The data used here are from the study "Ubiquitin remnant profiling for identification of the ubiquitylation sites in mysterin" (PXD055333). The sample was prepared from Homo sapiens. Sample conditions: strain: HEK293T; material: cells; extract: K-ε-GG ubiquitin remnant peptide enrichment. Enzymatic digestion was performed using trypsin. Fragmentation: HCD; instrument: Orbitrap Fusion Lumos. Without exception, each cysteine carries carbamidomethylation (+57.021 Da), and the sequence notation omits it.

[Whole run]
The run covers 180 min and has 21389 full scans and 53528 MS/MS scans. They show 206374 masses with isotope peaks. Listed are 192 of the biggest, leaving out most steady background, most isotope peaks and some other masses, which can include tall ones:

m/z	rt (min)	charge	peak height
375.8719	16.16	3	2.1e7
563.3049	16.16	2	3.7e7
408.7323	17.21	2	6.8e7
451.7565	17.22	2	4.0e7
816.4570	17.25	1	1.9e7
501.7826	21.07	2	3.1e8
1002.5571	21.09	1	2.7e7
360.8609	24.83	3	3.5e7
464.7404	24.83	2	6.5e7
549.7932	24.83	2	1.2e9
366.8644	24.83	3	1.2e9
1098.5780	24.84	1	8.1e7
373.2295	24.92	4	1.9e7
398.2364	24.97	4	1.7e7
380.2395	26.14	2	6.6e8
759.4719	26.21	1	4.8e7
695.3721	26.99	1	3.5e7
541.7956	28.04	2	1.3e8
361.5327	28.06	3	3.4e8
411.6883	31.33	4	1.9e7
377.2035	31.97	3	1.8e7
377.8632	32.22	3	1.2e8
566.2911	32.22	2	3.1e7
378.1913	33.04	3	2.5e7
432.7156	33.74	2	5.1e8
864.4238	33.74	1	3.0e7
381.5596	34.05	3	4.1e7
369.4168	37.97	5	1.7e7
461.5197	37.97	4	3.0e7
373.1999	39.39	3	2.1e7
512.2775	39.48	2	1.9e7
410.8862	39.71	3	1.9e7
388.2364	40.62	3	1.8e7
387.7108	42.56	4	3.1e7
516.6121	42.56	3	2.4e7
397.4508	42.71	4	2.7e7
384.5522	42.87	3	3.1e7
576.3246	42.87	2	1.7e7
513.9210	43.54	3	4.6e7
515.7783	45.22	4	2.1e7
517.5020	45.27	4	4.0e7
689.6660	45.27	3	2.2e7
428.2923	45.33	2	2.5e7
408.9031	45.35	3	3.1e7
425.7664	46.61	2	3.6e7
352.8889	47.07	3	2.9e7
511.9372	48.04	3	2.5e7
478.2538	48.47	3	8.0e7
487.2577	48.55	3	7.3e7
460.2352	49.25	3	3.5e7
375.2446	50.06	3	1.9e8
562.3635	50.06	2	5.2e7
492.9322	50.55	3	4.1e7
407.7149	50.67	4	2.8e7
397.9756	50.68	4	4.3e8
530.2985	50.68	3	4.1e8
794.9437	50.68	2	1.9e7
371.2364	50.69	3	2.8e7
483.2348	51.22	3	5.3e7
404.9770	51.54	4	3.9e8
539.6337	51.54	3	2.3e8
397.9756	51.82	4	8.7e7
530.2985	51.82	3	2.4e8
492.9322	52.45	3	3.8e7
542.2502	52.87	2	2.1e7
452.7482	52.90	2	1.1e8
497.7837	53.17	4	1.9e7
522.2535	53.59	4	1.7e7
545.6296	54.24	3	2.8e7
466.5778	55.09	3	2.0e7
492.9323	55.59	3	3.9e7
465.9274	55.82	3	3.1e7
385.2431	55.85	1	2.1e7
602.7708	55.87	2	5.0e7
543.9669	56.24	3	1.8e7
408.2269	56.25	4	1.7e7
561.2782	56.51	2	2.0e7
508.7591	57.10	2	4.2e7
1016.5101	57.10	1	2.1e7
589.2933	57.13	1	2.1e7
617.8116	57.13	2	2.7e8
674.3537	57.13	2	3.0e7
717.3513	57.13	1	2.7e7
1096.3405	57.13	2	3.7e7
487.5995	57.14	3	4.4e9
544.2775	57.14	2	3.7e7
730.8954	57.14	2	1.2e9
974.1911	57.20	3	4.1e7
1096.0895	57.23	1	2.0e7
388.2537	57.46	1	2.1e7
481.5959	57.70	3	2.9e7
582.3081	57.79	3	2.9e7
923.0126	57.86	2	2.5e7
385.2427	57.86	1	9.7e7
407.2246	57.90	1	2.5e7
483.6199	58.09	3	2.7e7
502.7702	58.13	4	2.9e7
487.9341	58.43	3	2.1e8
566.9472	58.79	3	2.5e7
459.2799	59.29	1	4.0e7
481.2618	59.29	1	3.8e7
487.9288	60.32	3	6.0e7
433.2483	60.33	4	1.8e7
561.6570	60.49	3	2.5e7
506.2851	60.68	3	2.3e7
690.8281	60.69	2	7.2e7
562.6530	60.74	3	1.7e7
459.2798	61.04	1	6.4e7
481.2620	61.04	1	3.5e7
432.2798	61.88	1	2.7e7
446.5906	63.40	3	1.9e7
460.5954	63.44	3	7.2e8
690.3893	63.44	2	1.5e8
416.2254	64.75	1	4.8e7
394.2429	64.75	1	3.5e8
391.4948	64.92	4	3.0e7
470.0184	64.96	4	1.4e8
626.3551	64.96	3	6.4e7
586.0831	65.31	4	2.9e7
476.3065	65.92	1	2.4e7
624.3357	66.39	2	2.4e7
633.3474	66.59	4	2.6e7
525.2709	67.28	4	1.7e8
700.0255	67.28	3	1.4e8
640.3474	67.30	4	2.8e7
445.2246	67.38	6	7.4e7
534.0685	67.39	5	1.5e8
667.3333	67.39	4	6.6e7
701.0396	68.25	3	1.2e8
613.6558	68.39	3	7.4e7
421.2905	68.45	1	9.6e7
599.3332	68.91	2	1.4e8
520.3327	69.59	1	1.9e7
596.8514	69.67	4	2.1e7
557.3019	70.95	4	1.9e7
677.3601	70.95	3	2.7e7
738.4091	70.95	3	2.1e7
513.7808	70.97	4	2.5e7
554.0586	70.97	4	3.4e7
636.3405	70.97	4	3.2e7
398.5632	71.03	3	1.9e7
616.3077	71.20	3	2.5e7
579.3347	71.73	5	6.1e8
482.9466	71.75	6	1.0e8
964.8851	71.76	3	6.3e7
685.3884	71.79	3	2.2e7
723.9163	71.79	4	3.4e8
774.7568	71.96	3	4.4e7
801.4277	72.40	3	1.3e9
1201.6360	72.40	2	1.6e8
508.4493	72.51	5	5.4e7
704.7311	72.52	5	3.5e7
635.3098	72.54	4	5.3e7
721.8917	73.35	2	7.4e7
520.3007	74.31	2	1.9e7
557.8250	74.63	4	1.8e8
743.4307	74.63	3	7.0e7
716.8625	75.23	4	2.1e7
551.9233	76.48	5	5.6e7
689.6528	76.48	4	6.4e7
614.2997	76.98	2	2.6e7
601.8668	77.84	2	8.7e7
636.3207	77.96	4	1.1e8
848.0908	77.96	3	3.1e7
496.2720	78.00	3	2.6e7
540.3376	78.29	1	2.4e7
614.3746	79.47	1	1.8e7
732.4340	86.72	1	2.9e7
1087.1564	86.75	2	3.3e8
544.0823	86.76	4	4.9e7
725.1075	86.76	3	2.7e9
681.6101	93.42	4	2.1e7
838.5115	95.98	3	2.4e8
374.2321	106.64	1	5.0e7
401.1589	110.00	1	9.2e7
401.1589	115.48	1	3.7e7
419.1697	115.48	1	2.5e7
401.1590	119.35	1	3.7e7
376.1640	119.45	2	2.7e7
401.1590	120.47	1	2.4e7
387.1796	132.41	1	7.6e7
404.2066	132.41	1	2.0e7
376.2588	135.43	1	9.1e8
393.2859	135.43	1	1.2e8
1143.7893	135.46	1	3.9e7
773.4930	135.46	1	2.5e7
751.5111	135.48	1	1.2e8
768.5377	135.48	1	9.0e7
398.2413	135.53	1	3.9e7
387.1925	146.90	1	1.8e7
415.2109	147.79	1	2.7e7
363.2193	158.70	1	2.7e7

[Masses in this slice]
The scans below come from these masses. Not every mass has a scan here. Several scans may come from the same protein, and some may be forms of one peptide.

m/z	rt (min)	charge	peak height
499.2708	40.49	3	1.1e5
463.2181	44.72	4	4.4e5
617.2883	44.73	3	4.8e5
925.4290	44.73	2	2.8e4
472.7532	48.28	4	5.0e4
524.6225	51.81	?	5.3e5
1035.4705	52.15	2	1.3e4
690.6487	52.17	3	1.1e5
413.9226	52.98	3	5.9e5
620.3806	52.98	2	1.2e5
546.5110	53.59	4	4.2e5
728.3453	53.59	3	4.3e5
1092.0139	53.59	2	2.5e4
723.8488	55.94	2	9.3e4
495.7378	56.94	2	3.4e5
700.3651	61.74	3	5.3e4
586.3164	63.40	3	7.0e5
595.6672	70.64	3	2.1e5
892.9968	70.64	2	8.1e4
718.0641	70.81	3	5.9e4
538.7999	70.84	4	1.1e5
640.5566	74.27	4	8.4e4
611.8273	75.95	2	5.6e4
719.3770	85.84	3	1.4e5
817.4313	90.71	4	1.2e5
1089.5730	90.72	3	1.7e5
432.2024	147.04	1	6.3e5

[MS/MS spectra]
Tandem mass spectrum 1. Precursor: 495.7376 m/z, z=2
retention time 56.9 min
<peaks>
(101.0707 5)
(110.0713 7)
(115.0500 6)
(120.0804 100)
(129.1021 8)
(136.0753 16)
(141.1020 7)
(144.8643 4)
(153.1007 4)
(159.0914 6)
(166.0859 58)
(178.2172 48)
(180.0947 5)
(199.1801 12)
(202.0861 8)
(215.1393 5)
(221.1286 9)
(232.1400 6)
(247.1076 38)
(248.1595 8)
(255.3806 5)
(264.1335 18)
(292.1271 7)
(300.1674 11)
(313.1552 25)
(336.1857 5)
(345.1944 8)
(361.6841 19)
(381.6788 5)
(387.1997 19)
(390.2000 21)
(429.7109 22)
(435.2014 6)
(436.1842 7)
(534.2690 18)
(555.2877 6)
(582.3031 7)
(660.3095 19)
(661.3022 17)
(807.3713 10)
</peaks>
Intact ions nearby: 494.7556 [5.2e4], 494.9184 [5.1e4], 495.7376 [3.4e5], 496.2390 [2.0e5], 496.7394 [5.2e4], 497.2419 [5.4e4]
Proposed peptides:
1. QYSGK[+114.0429]FF (0.95)
Source protein: Heterogeneous nuclear ribonucleoprotein K (HNRNPK, P61978)
Annotation:
  101.0707 a1
  120.0804 immonium F
  136.0753 immonium Y
  166.0859 y1
  264.1335 a2
  292.1271 b2
  300.1674 GK[+114.0429] internal
  313.1552 y2
  387.1997 SGK[+114.0429] internal
  436.1842 b4
  534.2690 SGK[+114.0429]F internal
  555.2877 y3
  660.3095 b5-H2O
  661.3022 b5-NH3
  807.3713 b6-H2O

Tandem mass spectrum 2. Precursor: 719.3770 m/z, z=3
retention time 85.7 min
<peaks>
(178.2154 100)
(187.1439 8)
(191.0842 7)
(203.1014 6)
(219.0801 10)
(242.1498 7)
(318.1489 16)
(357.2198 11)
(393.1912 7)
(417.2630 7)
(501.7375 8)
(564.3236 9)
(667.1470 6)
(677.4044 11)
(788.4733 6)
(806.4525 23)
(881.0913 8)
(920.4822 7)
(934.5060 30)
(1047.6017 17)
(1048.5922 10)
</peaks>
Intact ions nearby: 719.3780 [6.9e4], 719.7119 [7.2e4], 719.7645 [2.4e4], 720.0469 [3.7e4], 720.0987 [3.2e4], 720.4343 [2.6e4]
Proposed peptides:
1. M[+15.9949]AVTFIGNSTAIQELFK[+114.0429]R (0.90)
Source protein: Tubulin beta chain (TUBB, P07437)
Annotation:
  191.0842 a2
  219.0801 b2
  242.1498 IQ internal
  318.1489 b3
  417.2630 y2
  564.3236 y3
  677.4044 y4
  806.4525 y5
  934.5060 y6
  1047.6017 y7

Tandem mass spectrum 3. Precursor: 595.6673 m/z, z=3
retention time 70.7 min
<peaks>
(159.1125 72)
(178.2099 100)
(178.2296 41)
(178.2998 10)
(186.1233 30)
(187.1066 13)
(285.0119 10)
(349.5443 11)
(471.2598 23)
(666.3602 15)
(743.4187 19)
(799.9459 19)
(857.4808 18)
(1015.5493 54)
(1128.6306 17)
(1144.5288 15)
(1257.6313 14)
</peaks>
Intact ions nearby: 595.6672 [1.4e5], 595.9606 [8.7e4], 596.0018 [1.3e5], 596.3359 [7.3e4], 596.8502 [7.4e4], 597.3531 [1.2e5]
Proposed peptides:
1. SVLDK[+114.0429]LSANQQNILK (0.90)
Source protein: Transmembrane protein 33 (TMEM33, P57088)
Annotation:
  159.1125 a2
  187.1066 b2
  743.4187 y12++
  799.9459 y13++
  857.4808 b7
  1015.5493 y9
  1128.6306 y10

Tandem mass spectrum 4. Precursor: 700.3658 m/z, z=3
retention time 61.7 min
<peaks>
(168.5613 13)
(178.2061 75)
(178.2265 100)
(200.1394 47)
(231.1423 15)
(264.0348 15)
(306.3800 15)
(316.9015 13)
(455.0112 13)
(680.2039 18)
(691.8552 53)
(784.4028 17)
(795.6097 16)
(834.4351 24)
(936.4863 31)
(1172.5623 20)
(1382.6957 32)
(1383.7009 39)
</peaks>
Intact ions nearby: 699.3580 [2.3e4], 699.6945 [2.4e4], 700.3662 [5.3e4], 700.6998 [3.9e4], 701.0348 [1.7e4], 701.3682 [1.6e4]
Proposed peptides:
1. NLGFTAIPLHGQMSQSK[+114.0429]R (0.60)
Source protein: Probable ATP-dependent RNA helicase DDX47 (DDX47, Q9H0S4), if the peptide is right
Annotation:
  200.1394 a2
  691.8552 y11++
  834.4351 y14++
  936.4863 y16++
  1172.5623 y9
  1382.6957 y11
  1383.7009 y11 iso1

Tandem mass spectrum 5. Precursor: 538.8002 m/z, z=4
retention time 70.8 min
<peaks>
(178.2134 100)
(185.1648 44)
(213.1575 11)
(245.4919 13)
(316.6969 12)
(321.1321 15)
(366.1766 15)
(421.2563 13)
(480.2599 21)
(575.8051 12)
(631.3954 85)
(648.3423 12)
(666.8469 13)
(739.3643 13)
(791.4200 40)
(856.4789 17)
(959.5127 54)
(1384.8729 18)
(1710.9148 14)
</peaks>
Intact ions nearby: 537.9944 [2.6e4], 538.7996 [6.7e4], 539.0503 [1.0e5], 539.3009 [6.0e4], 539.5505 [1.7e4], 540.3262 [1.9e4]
Proposed peptides:
1. IVVEHIIM[+15.9949]K[+114.0429]PACPLFVR (0.90)
Source protein: Transmembrane protein 33 (TMEM33, P57088)
Annotation:
  185.1648 a2
  213.1575 b2
  366.1766 VEH internal
  421.2563 y3
  480.2599 y8++
  631.3954 y5
  791.4200 y6
  959.5127 y8

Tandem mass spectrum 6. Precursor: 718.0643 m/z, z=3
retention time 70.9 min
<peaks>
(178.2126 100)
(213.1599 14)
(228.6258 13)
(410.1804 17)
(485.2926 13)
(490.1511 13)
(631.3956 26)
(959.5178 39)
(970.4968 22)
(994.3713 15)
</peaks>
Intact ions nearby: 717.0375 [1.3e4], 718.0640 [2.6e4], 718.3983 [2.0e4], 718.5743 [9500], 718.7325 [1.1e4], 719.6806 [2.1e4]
The same neutral mass as scan 5, at another charge and at about the same time. Shared peaks include scan 5's b2, y5 and y8.
Proposed peptides:
1. IVVEHIIM[+15.9949]K[+114.0429]PACPLFVR (0.60)
Source protein: Transmembrane protein 33 (TMEM33, P57088), if the peptide is right
Annotation:
  213.1599 b2
  631.3956 y5
  959.5178 y8
  970.4968 y15++

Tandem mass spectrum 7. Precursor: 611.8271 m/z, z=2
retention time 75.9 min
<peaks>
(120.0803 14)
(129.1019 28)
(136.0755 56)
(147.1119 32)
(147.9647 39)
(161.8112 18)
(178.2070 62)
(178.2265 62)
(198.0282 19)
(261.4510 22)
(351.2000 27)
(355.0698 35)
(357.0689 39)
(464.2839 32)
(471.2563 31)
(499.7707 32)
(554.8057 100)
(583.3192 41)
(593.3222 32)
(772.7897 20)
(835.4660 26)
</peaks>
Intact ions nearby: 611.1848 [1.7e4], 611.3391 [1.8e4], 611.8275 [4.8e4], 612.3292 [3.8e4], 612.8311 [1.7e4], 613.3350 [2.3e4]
Proposed peptides:
1. [-17.0265]-QLYK[+114.0429]ELGFK (0.99)
Source protein: Prostamide/prostaglandin F synthase (PRXL2B, Q8TBF2)
Annotation:
  120.0803 immonium F
  129.1019 y1-H2O
  136.0755 immonium Y
  147.1119 y1
  351.2000 y3
  464.2839 y4
  499.7707 y7++
  593.3222 y5
  835.4660 y6

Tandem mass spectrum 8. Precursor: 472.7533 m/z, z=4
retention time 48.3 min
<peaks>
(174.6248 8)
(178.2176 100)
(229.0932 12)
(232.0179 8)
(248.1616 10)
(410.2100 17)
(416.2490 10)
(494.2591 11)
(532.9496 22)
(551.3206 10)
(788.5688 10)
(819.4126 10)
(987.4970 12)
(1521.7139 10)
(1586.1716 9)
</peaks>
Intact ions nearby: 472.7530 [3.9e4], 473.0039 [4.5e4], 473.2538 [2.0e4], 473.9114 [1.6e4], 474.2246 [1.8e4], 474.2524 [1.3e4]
Proposed peptides:
1. YKPGK[+114.0429]GGVPAHMFGVTK (0.45)
2. YK[+114.0429]PGKGGVPAHMFGVTK (0.45)
Too few site-determining ions to place the modification firmly.
Source protein: Protein ecdysoneless homolog (ECD, O95905)
Annotation, taking the likeliest candidate:
  248.1616 y2
  410.2100 y7++
  494.2591 y9++
  532.9496 y15+++
  551.3206 y5
  819.4126 y7
  987.4970 y9

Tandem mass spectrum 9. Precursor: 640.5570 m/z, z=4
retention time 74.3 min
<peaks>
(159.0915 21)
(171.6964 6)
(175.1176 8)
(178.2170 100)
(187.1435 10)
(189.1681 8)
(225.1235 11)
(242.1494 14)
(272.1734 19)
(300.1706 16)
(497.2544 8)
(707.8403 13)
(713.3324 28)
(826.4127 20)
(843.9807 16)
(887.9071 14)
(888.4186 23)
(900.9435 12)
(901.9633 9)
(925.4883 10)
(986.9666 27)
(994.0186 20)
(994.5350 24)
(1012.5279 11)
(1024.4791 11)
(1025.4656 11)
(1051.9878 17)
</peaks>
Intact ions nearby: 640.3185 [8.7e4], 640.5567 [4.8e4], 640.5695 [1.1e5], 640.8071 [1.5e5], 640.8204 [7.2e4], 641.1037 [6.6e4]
Proposed peptides:
1. IWGTEGDSWICK[+114.0429]SVLSEGHQR (0.99)
Source protein: Probable cytosolic iron-sulfur protein assembly protein CIAO1 (CIAO1, O76071)
Annotation:
  159.0915 immonium W
  175.1176 y1
  272.1734 a2
  300.1706 b2
  497.2544 y4
  707.8403 y11++
  713.3324 y6
  826.4127 y7
  900.9435 y14++
  925.4883 y8
  986.9666 y16++
  1012.5279 y9
  1051.9878 b18-NH3++

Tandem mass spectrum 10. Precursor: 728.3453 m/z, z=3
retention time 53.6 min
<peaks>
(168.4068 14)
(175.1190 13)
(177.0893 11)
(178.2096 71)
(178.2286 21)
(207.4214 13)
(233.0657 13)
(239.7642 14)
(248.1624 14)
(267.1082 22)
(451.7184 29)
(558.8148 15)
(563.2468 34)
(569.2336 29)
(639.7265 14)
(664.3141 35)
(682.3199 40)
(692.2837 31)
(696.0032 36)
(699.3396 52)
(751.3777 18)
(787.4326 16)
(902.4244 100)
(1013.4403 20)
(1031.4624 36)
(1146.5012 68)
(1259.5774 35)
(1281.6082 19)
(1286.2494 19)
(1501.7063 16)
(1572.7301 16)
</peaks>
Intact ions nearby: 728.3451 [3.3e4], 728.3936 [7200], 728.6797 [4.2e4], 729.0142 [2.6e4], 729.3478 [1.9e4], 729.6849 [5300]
Proposed peptides:
1. HESGASIK[+114.0429]IDEPLEGSEDR (0.99)
Source protein: Heterogeneous nuclear ribonucleoprotein K (HNRNPK, P61978)
Annotation:
  175.1190 y1
  267.1082 b2
  451.7184 y8++
  563.2468 y5
  569.2336 b6
  664.3141 b7-H2O
  682.3199 b7
  692.2837 y6
  902.4244 y8
  1013.4403 y9-H2O
  1031.4624 y9
  1146.5012 y10
  1259.5774 y11
  1281.6082 b11
  1501.7063 y12

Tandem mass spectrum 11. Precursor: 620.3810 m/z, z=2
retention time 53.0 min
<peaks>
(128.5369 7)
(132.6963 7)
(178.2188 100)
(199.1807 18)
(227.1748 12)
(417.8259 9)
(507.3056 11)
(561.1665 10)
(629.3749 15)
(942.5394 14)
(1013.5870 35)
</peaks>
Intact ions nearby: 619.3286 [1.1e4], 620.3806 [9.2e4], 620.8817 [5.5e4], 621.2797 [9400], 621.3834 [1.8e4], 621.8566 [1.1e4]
Proposed peptides:
1. LLAAK[+114.0429]NINLR (0.90)
Source protein: Zinc finger TRAF-type-containing protein 1 (ZFTRAF1, P0DTL6)
Annotation:
  199.1807 a2
  227.1748 b2
  507.3056 y8++
  629.3749 y5
  942.5394 y7
  1013.5870 y8

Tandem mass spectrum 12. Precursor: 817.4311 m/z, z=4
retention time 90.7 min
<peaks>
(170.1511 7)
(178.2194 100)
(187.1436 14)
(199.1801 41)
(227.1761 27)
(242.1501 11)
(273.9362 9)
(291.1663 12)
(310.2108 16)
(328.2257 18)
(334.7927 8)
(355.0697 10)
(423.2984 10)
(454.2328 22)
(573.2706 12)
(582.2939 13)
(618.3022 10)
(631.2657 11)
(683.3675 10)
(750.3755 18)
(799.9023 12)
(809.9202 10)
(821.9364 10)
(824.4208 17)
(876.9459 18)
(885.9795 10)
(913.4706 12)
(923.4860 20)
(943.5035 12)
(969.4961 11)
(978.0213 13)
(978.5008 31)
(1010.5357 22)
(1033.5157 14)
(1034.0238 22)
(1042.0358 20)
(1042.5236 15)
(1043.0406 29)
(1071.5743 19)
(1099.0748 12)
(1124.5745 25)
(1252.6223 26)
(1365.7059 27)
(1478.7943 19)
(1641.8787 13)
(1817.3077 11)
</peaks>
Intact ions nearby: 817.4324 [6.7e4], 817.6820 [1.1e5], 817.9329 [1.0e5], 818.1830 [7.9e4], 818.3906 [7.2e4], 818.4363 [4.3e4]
Proposed peptides:
1. IITITGTQDQIQNAQYLLQNSVK[+114.0429]QYSGK (0.99)
Source protein: Heterogeneous nuclear ribonucleoprotein K (HNRNPK, P61978)
Annotation:
  199.1801 a2
  227.1761 b2
  242.1501 QI internal
  291.1663 y3
  310.2108 b3-H2O
  328.2257 b3
  423.2984 b4-H2O
  454.2328 y4
  582.2939 y5
  618.3022 y10-NH3++
  683.3675 y11++
  824.4208 y6
  876.9459 y14-NH3++
  923.4860 y7
  943.5035 b9
  969.4961 y16-NH3++
  978.0213 y16++
  1010.5357 y8
  1033.5157 y17-NH3++
  1034.0238 y17-NH3++ iso1
  1042.0358 y17++
  1071.5743 b10
  1124.5745 y9
  1252.6223 y10
  1365.7059 y11
  1478.7943 y12
  1641.8787 y13

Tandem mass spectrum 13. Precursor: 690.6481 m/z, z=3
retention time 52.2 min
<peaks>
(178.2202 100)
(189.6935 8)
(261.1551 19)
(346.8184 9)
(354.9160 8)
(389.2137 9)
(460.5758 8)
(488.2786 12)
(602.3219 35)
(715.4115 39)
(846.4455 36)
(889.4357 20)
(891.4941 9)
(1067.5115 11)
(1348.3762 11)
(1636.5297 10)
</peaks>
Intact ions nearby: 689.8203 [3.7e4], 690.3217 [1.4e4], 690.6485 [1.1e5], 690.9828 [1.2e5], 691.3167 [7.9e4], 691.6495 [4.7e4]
Proposed peptides:
1. M[+15.9949]SM[+15.9949]K[+114.0429]EVDEQMLNVQNK (0.85)
Source protein: Tubulin beta chain (TUBB, P07437) (or a close relative)
Annotation:
  261.1551 y2
  389.2137 y3
  488.2786 y4
  602.3219 y5
  715.4115 y6
  846.4455 y7

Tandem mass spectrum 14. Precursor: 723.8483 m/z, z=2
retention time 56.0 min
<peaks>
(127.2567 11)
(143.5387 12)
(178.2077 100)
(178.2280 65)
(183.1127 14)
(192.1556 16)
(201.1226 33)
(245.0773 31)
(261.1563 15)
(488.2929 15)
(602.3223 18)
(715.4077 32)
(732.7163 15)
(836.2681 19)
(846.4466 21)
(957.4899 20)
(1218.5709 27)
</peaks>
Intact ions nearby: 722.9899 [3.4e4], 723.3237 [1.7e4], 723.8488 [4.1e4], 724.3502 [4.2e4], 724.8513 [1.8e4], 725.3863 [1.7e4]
Relative to scan 13, this peptide measures about 623.24 Da lighter. Shared peaks include scan 13's y2, y5, y6 and y7.
Proposed peptides:
1. EVDEQMLNVQNK (0.90)
Source protein: Tubulin beta chain (TUBB, P07437) (or a close relative)
Annotation:
  201.1226 a2
  261.1563 y2
  602.3223 y5
  715.4077 y6
  846.4466 y7
  1218.5709 y10

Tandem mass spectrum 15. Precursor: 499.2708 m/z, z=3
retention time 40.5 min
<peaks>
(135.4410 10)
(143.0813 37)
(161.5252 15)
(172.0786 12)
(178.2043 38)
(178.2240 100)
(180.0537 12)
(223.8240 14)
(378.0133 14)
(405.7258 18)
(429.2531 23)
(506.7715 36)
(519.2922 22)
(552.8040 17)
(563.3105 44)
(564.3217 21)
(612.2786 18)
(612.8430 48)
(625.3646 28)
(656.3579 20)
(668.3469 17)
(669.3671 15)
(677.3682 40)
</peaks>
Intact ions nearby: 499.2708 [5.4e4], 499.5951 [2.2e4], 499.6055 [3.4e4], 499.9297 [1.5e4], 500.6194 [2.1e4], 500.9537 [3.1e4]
Proposed peptides: unidentified

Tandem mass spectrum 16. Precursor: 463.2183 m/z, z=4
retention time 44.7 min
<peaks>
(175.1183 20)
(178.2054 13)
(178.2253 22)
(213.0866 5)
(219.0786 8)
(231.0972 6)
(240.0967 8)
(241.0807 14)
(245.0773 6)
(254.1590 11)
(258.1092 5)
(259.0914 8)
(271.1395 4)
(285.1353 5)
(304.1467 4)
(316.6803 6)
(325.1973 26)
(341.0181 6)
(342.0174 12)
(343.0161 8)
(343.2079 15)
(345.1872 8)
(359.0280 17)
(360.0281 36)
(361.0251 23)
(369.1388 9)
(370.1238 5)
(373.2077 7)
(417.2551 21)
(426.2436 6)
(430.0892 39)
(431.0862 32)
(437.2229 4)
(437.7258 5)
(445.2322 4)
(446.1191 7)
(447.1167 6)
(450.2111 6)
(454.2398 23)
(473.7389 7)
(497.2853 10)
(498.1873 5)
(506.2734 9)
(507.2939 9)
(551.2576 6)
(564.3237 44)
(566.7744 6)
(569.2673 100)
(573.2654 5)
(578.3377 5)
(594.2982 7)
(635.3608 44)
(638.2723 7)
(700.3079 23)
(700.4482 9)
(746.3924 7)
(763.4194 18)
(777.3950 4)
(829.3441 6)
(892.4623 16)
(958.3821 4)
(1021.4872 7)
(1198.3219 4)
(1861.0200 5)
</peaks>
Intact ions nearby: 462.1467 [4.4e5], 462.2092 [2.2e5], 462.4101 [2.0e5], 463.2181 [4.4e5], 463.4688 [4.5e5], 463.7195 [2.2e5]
Proposed peptides:
1. RPAEDMEEEQAFK[+114.0429]R (0.99)
Source protein: Heterogeneous nuclear ribonucleoprotein K (HNRNPK, P61978)
Annotation:
  175.1183 y1
  231.0972 EE-CO internal
  240.0967 EQ-H2O internal
  241.0807 EE-H2O internal
  245.0773 ED internal
  254.1590 b2
  258.1092 EQ internal
  259.0914 EE internal
  285.1353 b5++
  325.1973 b3
  417.2551 y2
  426.2436 a4
  437.7258 y6-H2O++
  454.2398 b4
  551.2576 b5-H2O
  564.3237 y3
  566.7744 y8-H2O++
  569.2673 b5
  635.3608 y4
  700.3079 b6
  746.3924 y5-NH3
  763.4194 y5
  829.3441 b7
  892.4623 y6
  958.3821 b8

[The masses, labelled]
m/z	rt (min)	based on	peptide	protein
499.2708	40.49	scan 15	no label	-
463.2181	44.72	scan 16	RPAEDMEEEQAFK[+114.0429]R	HNRNPK
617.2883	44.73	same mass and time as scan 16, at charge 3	RPAEDMEEEQAFK[+114.0429]R	HNRNPK
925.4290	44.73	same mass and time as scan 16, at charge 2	RPAEDMEEEQAFK[+114.0429]R	HNRNPK
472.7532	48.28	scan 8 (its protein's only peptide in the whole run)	YKPGK[+114.0429]GGVPAHMFGVTK (site uncertain)	ECD (rests on one peptide)
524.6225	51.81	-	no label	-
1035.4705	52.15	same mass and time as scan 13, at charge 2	M[+15.9949]SM[+15.9949]K[+114.0429]EVDEQMLNVQNK	TUBB (or a close relative)
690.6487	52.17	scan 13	M[+15.9949]SM[+15.9949]K[+114.0429]EVDEQMLNVQNK	TUBB (or a close relative)
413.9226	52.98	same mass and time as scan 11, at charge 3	LLAAK[+114.0429]NINLR	ZFTRAF1
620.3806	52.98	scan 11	LLAAK[+114.0429]NINLR	ZFTRAF1
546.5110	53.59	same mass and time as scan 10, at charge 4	HESGASIK[+114.0429]IDEPLEGSEDR	HNRNPK
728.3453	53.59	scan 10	HESGASIK[+114.0429]IDEPLEGSEDR	HNRNPK
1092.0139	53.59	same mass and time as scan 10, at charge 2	HESGASIK[+114.0429]IDEPLEGSEDR	HNRNPK
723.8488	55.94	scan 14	EVDEQMLNVQNK	TUBB (or a close relative)
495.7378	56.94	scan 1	QYSGK[+114.0429]FF	HNRNPK
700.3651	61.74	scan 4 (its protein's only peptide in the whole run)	NLGFTAIPLHGQMSQSK[+114.0429]R (uncertain)	DDX47, if the peptide is right (rests on one peptide)
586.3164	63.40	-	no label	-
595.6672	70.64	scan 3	SVLDK[+114.0429]LSANQQNILK	TMEM33
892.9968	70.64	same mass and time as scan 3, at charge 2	SVLDK[+114.0429]LSANQQNILK	TMEM33
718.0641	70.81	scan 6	IVVEHIIM[+15.9949]K[+114.0429]PACPLFVR (uncertain)	TMEM33, if the peptide is right
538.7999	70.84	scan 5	IVVEHIIM[+15.9949]K[+114.0429]PACPLFVR	TMEM33
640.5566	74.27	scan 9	IWGTEGDSWICK[+114.0429]SVLSEGHQR	CIAO1
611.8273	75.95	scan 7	[-17.0265]-QLYK[+114.0429]ELGFK	PRXL2B
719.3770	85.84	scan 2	M[+15.9949]AVTFIGNSTAIQELFK[+114.0429]R	TUBB
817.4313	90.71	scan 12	IITITGTQDQIQNAQYLLQNSVK[+114.0429]QYSGK	HNRNPK
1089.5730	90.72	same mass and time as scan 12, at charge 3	IITITGTQDQIQNAQYLLQNSVK[+114.0429]QYSGK	HNRNPK
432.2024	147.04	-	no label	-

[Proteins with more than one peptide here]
- Scans 1, 10, 12 and 16: 4 peptides of Heterogeneous nuclear ribonucleoprotein K (HNRNPK, P61978). These scans cover residues 22-35 and 415-463 of its 463 residues.
- Scans 2, 13 and 14: 3 peptides of Tubulin beta chain (TUBB, P07437). These scans cover residues 321-336 and 363-380 of its 444 residues. 2 of the peptides could also come from a close relative.
- Scans 3 and 5: 2 peptides of Transmembrane protein 33 (TMEM33, P57088). These scans cover residues 144-158 and 213-229 of its 247 residues. Scan 6 may belong here too.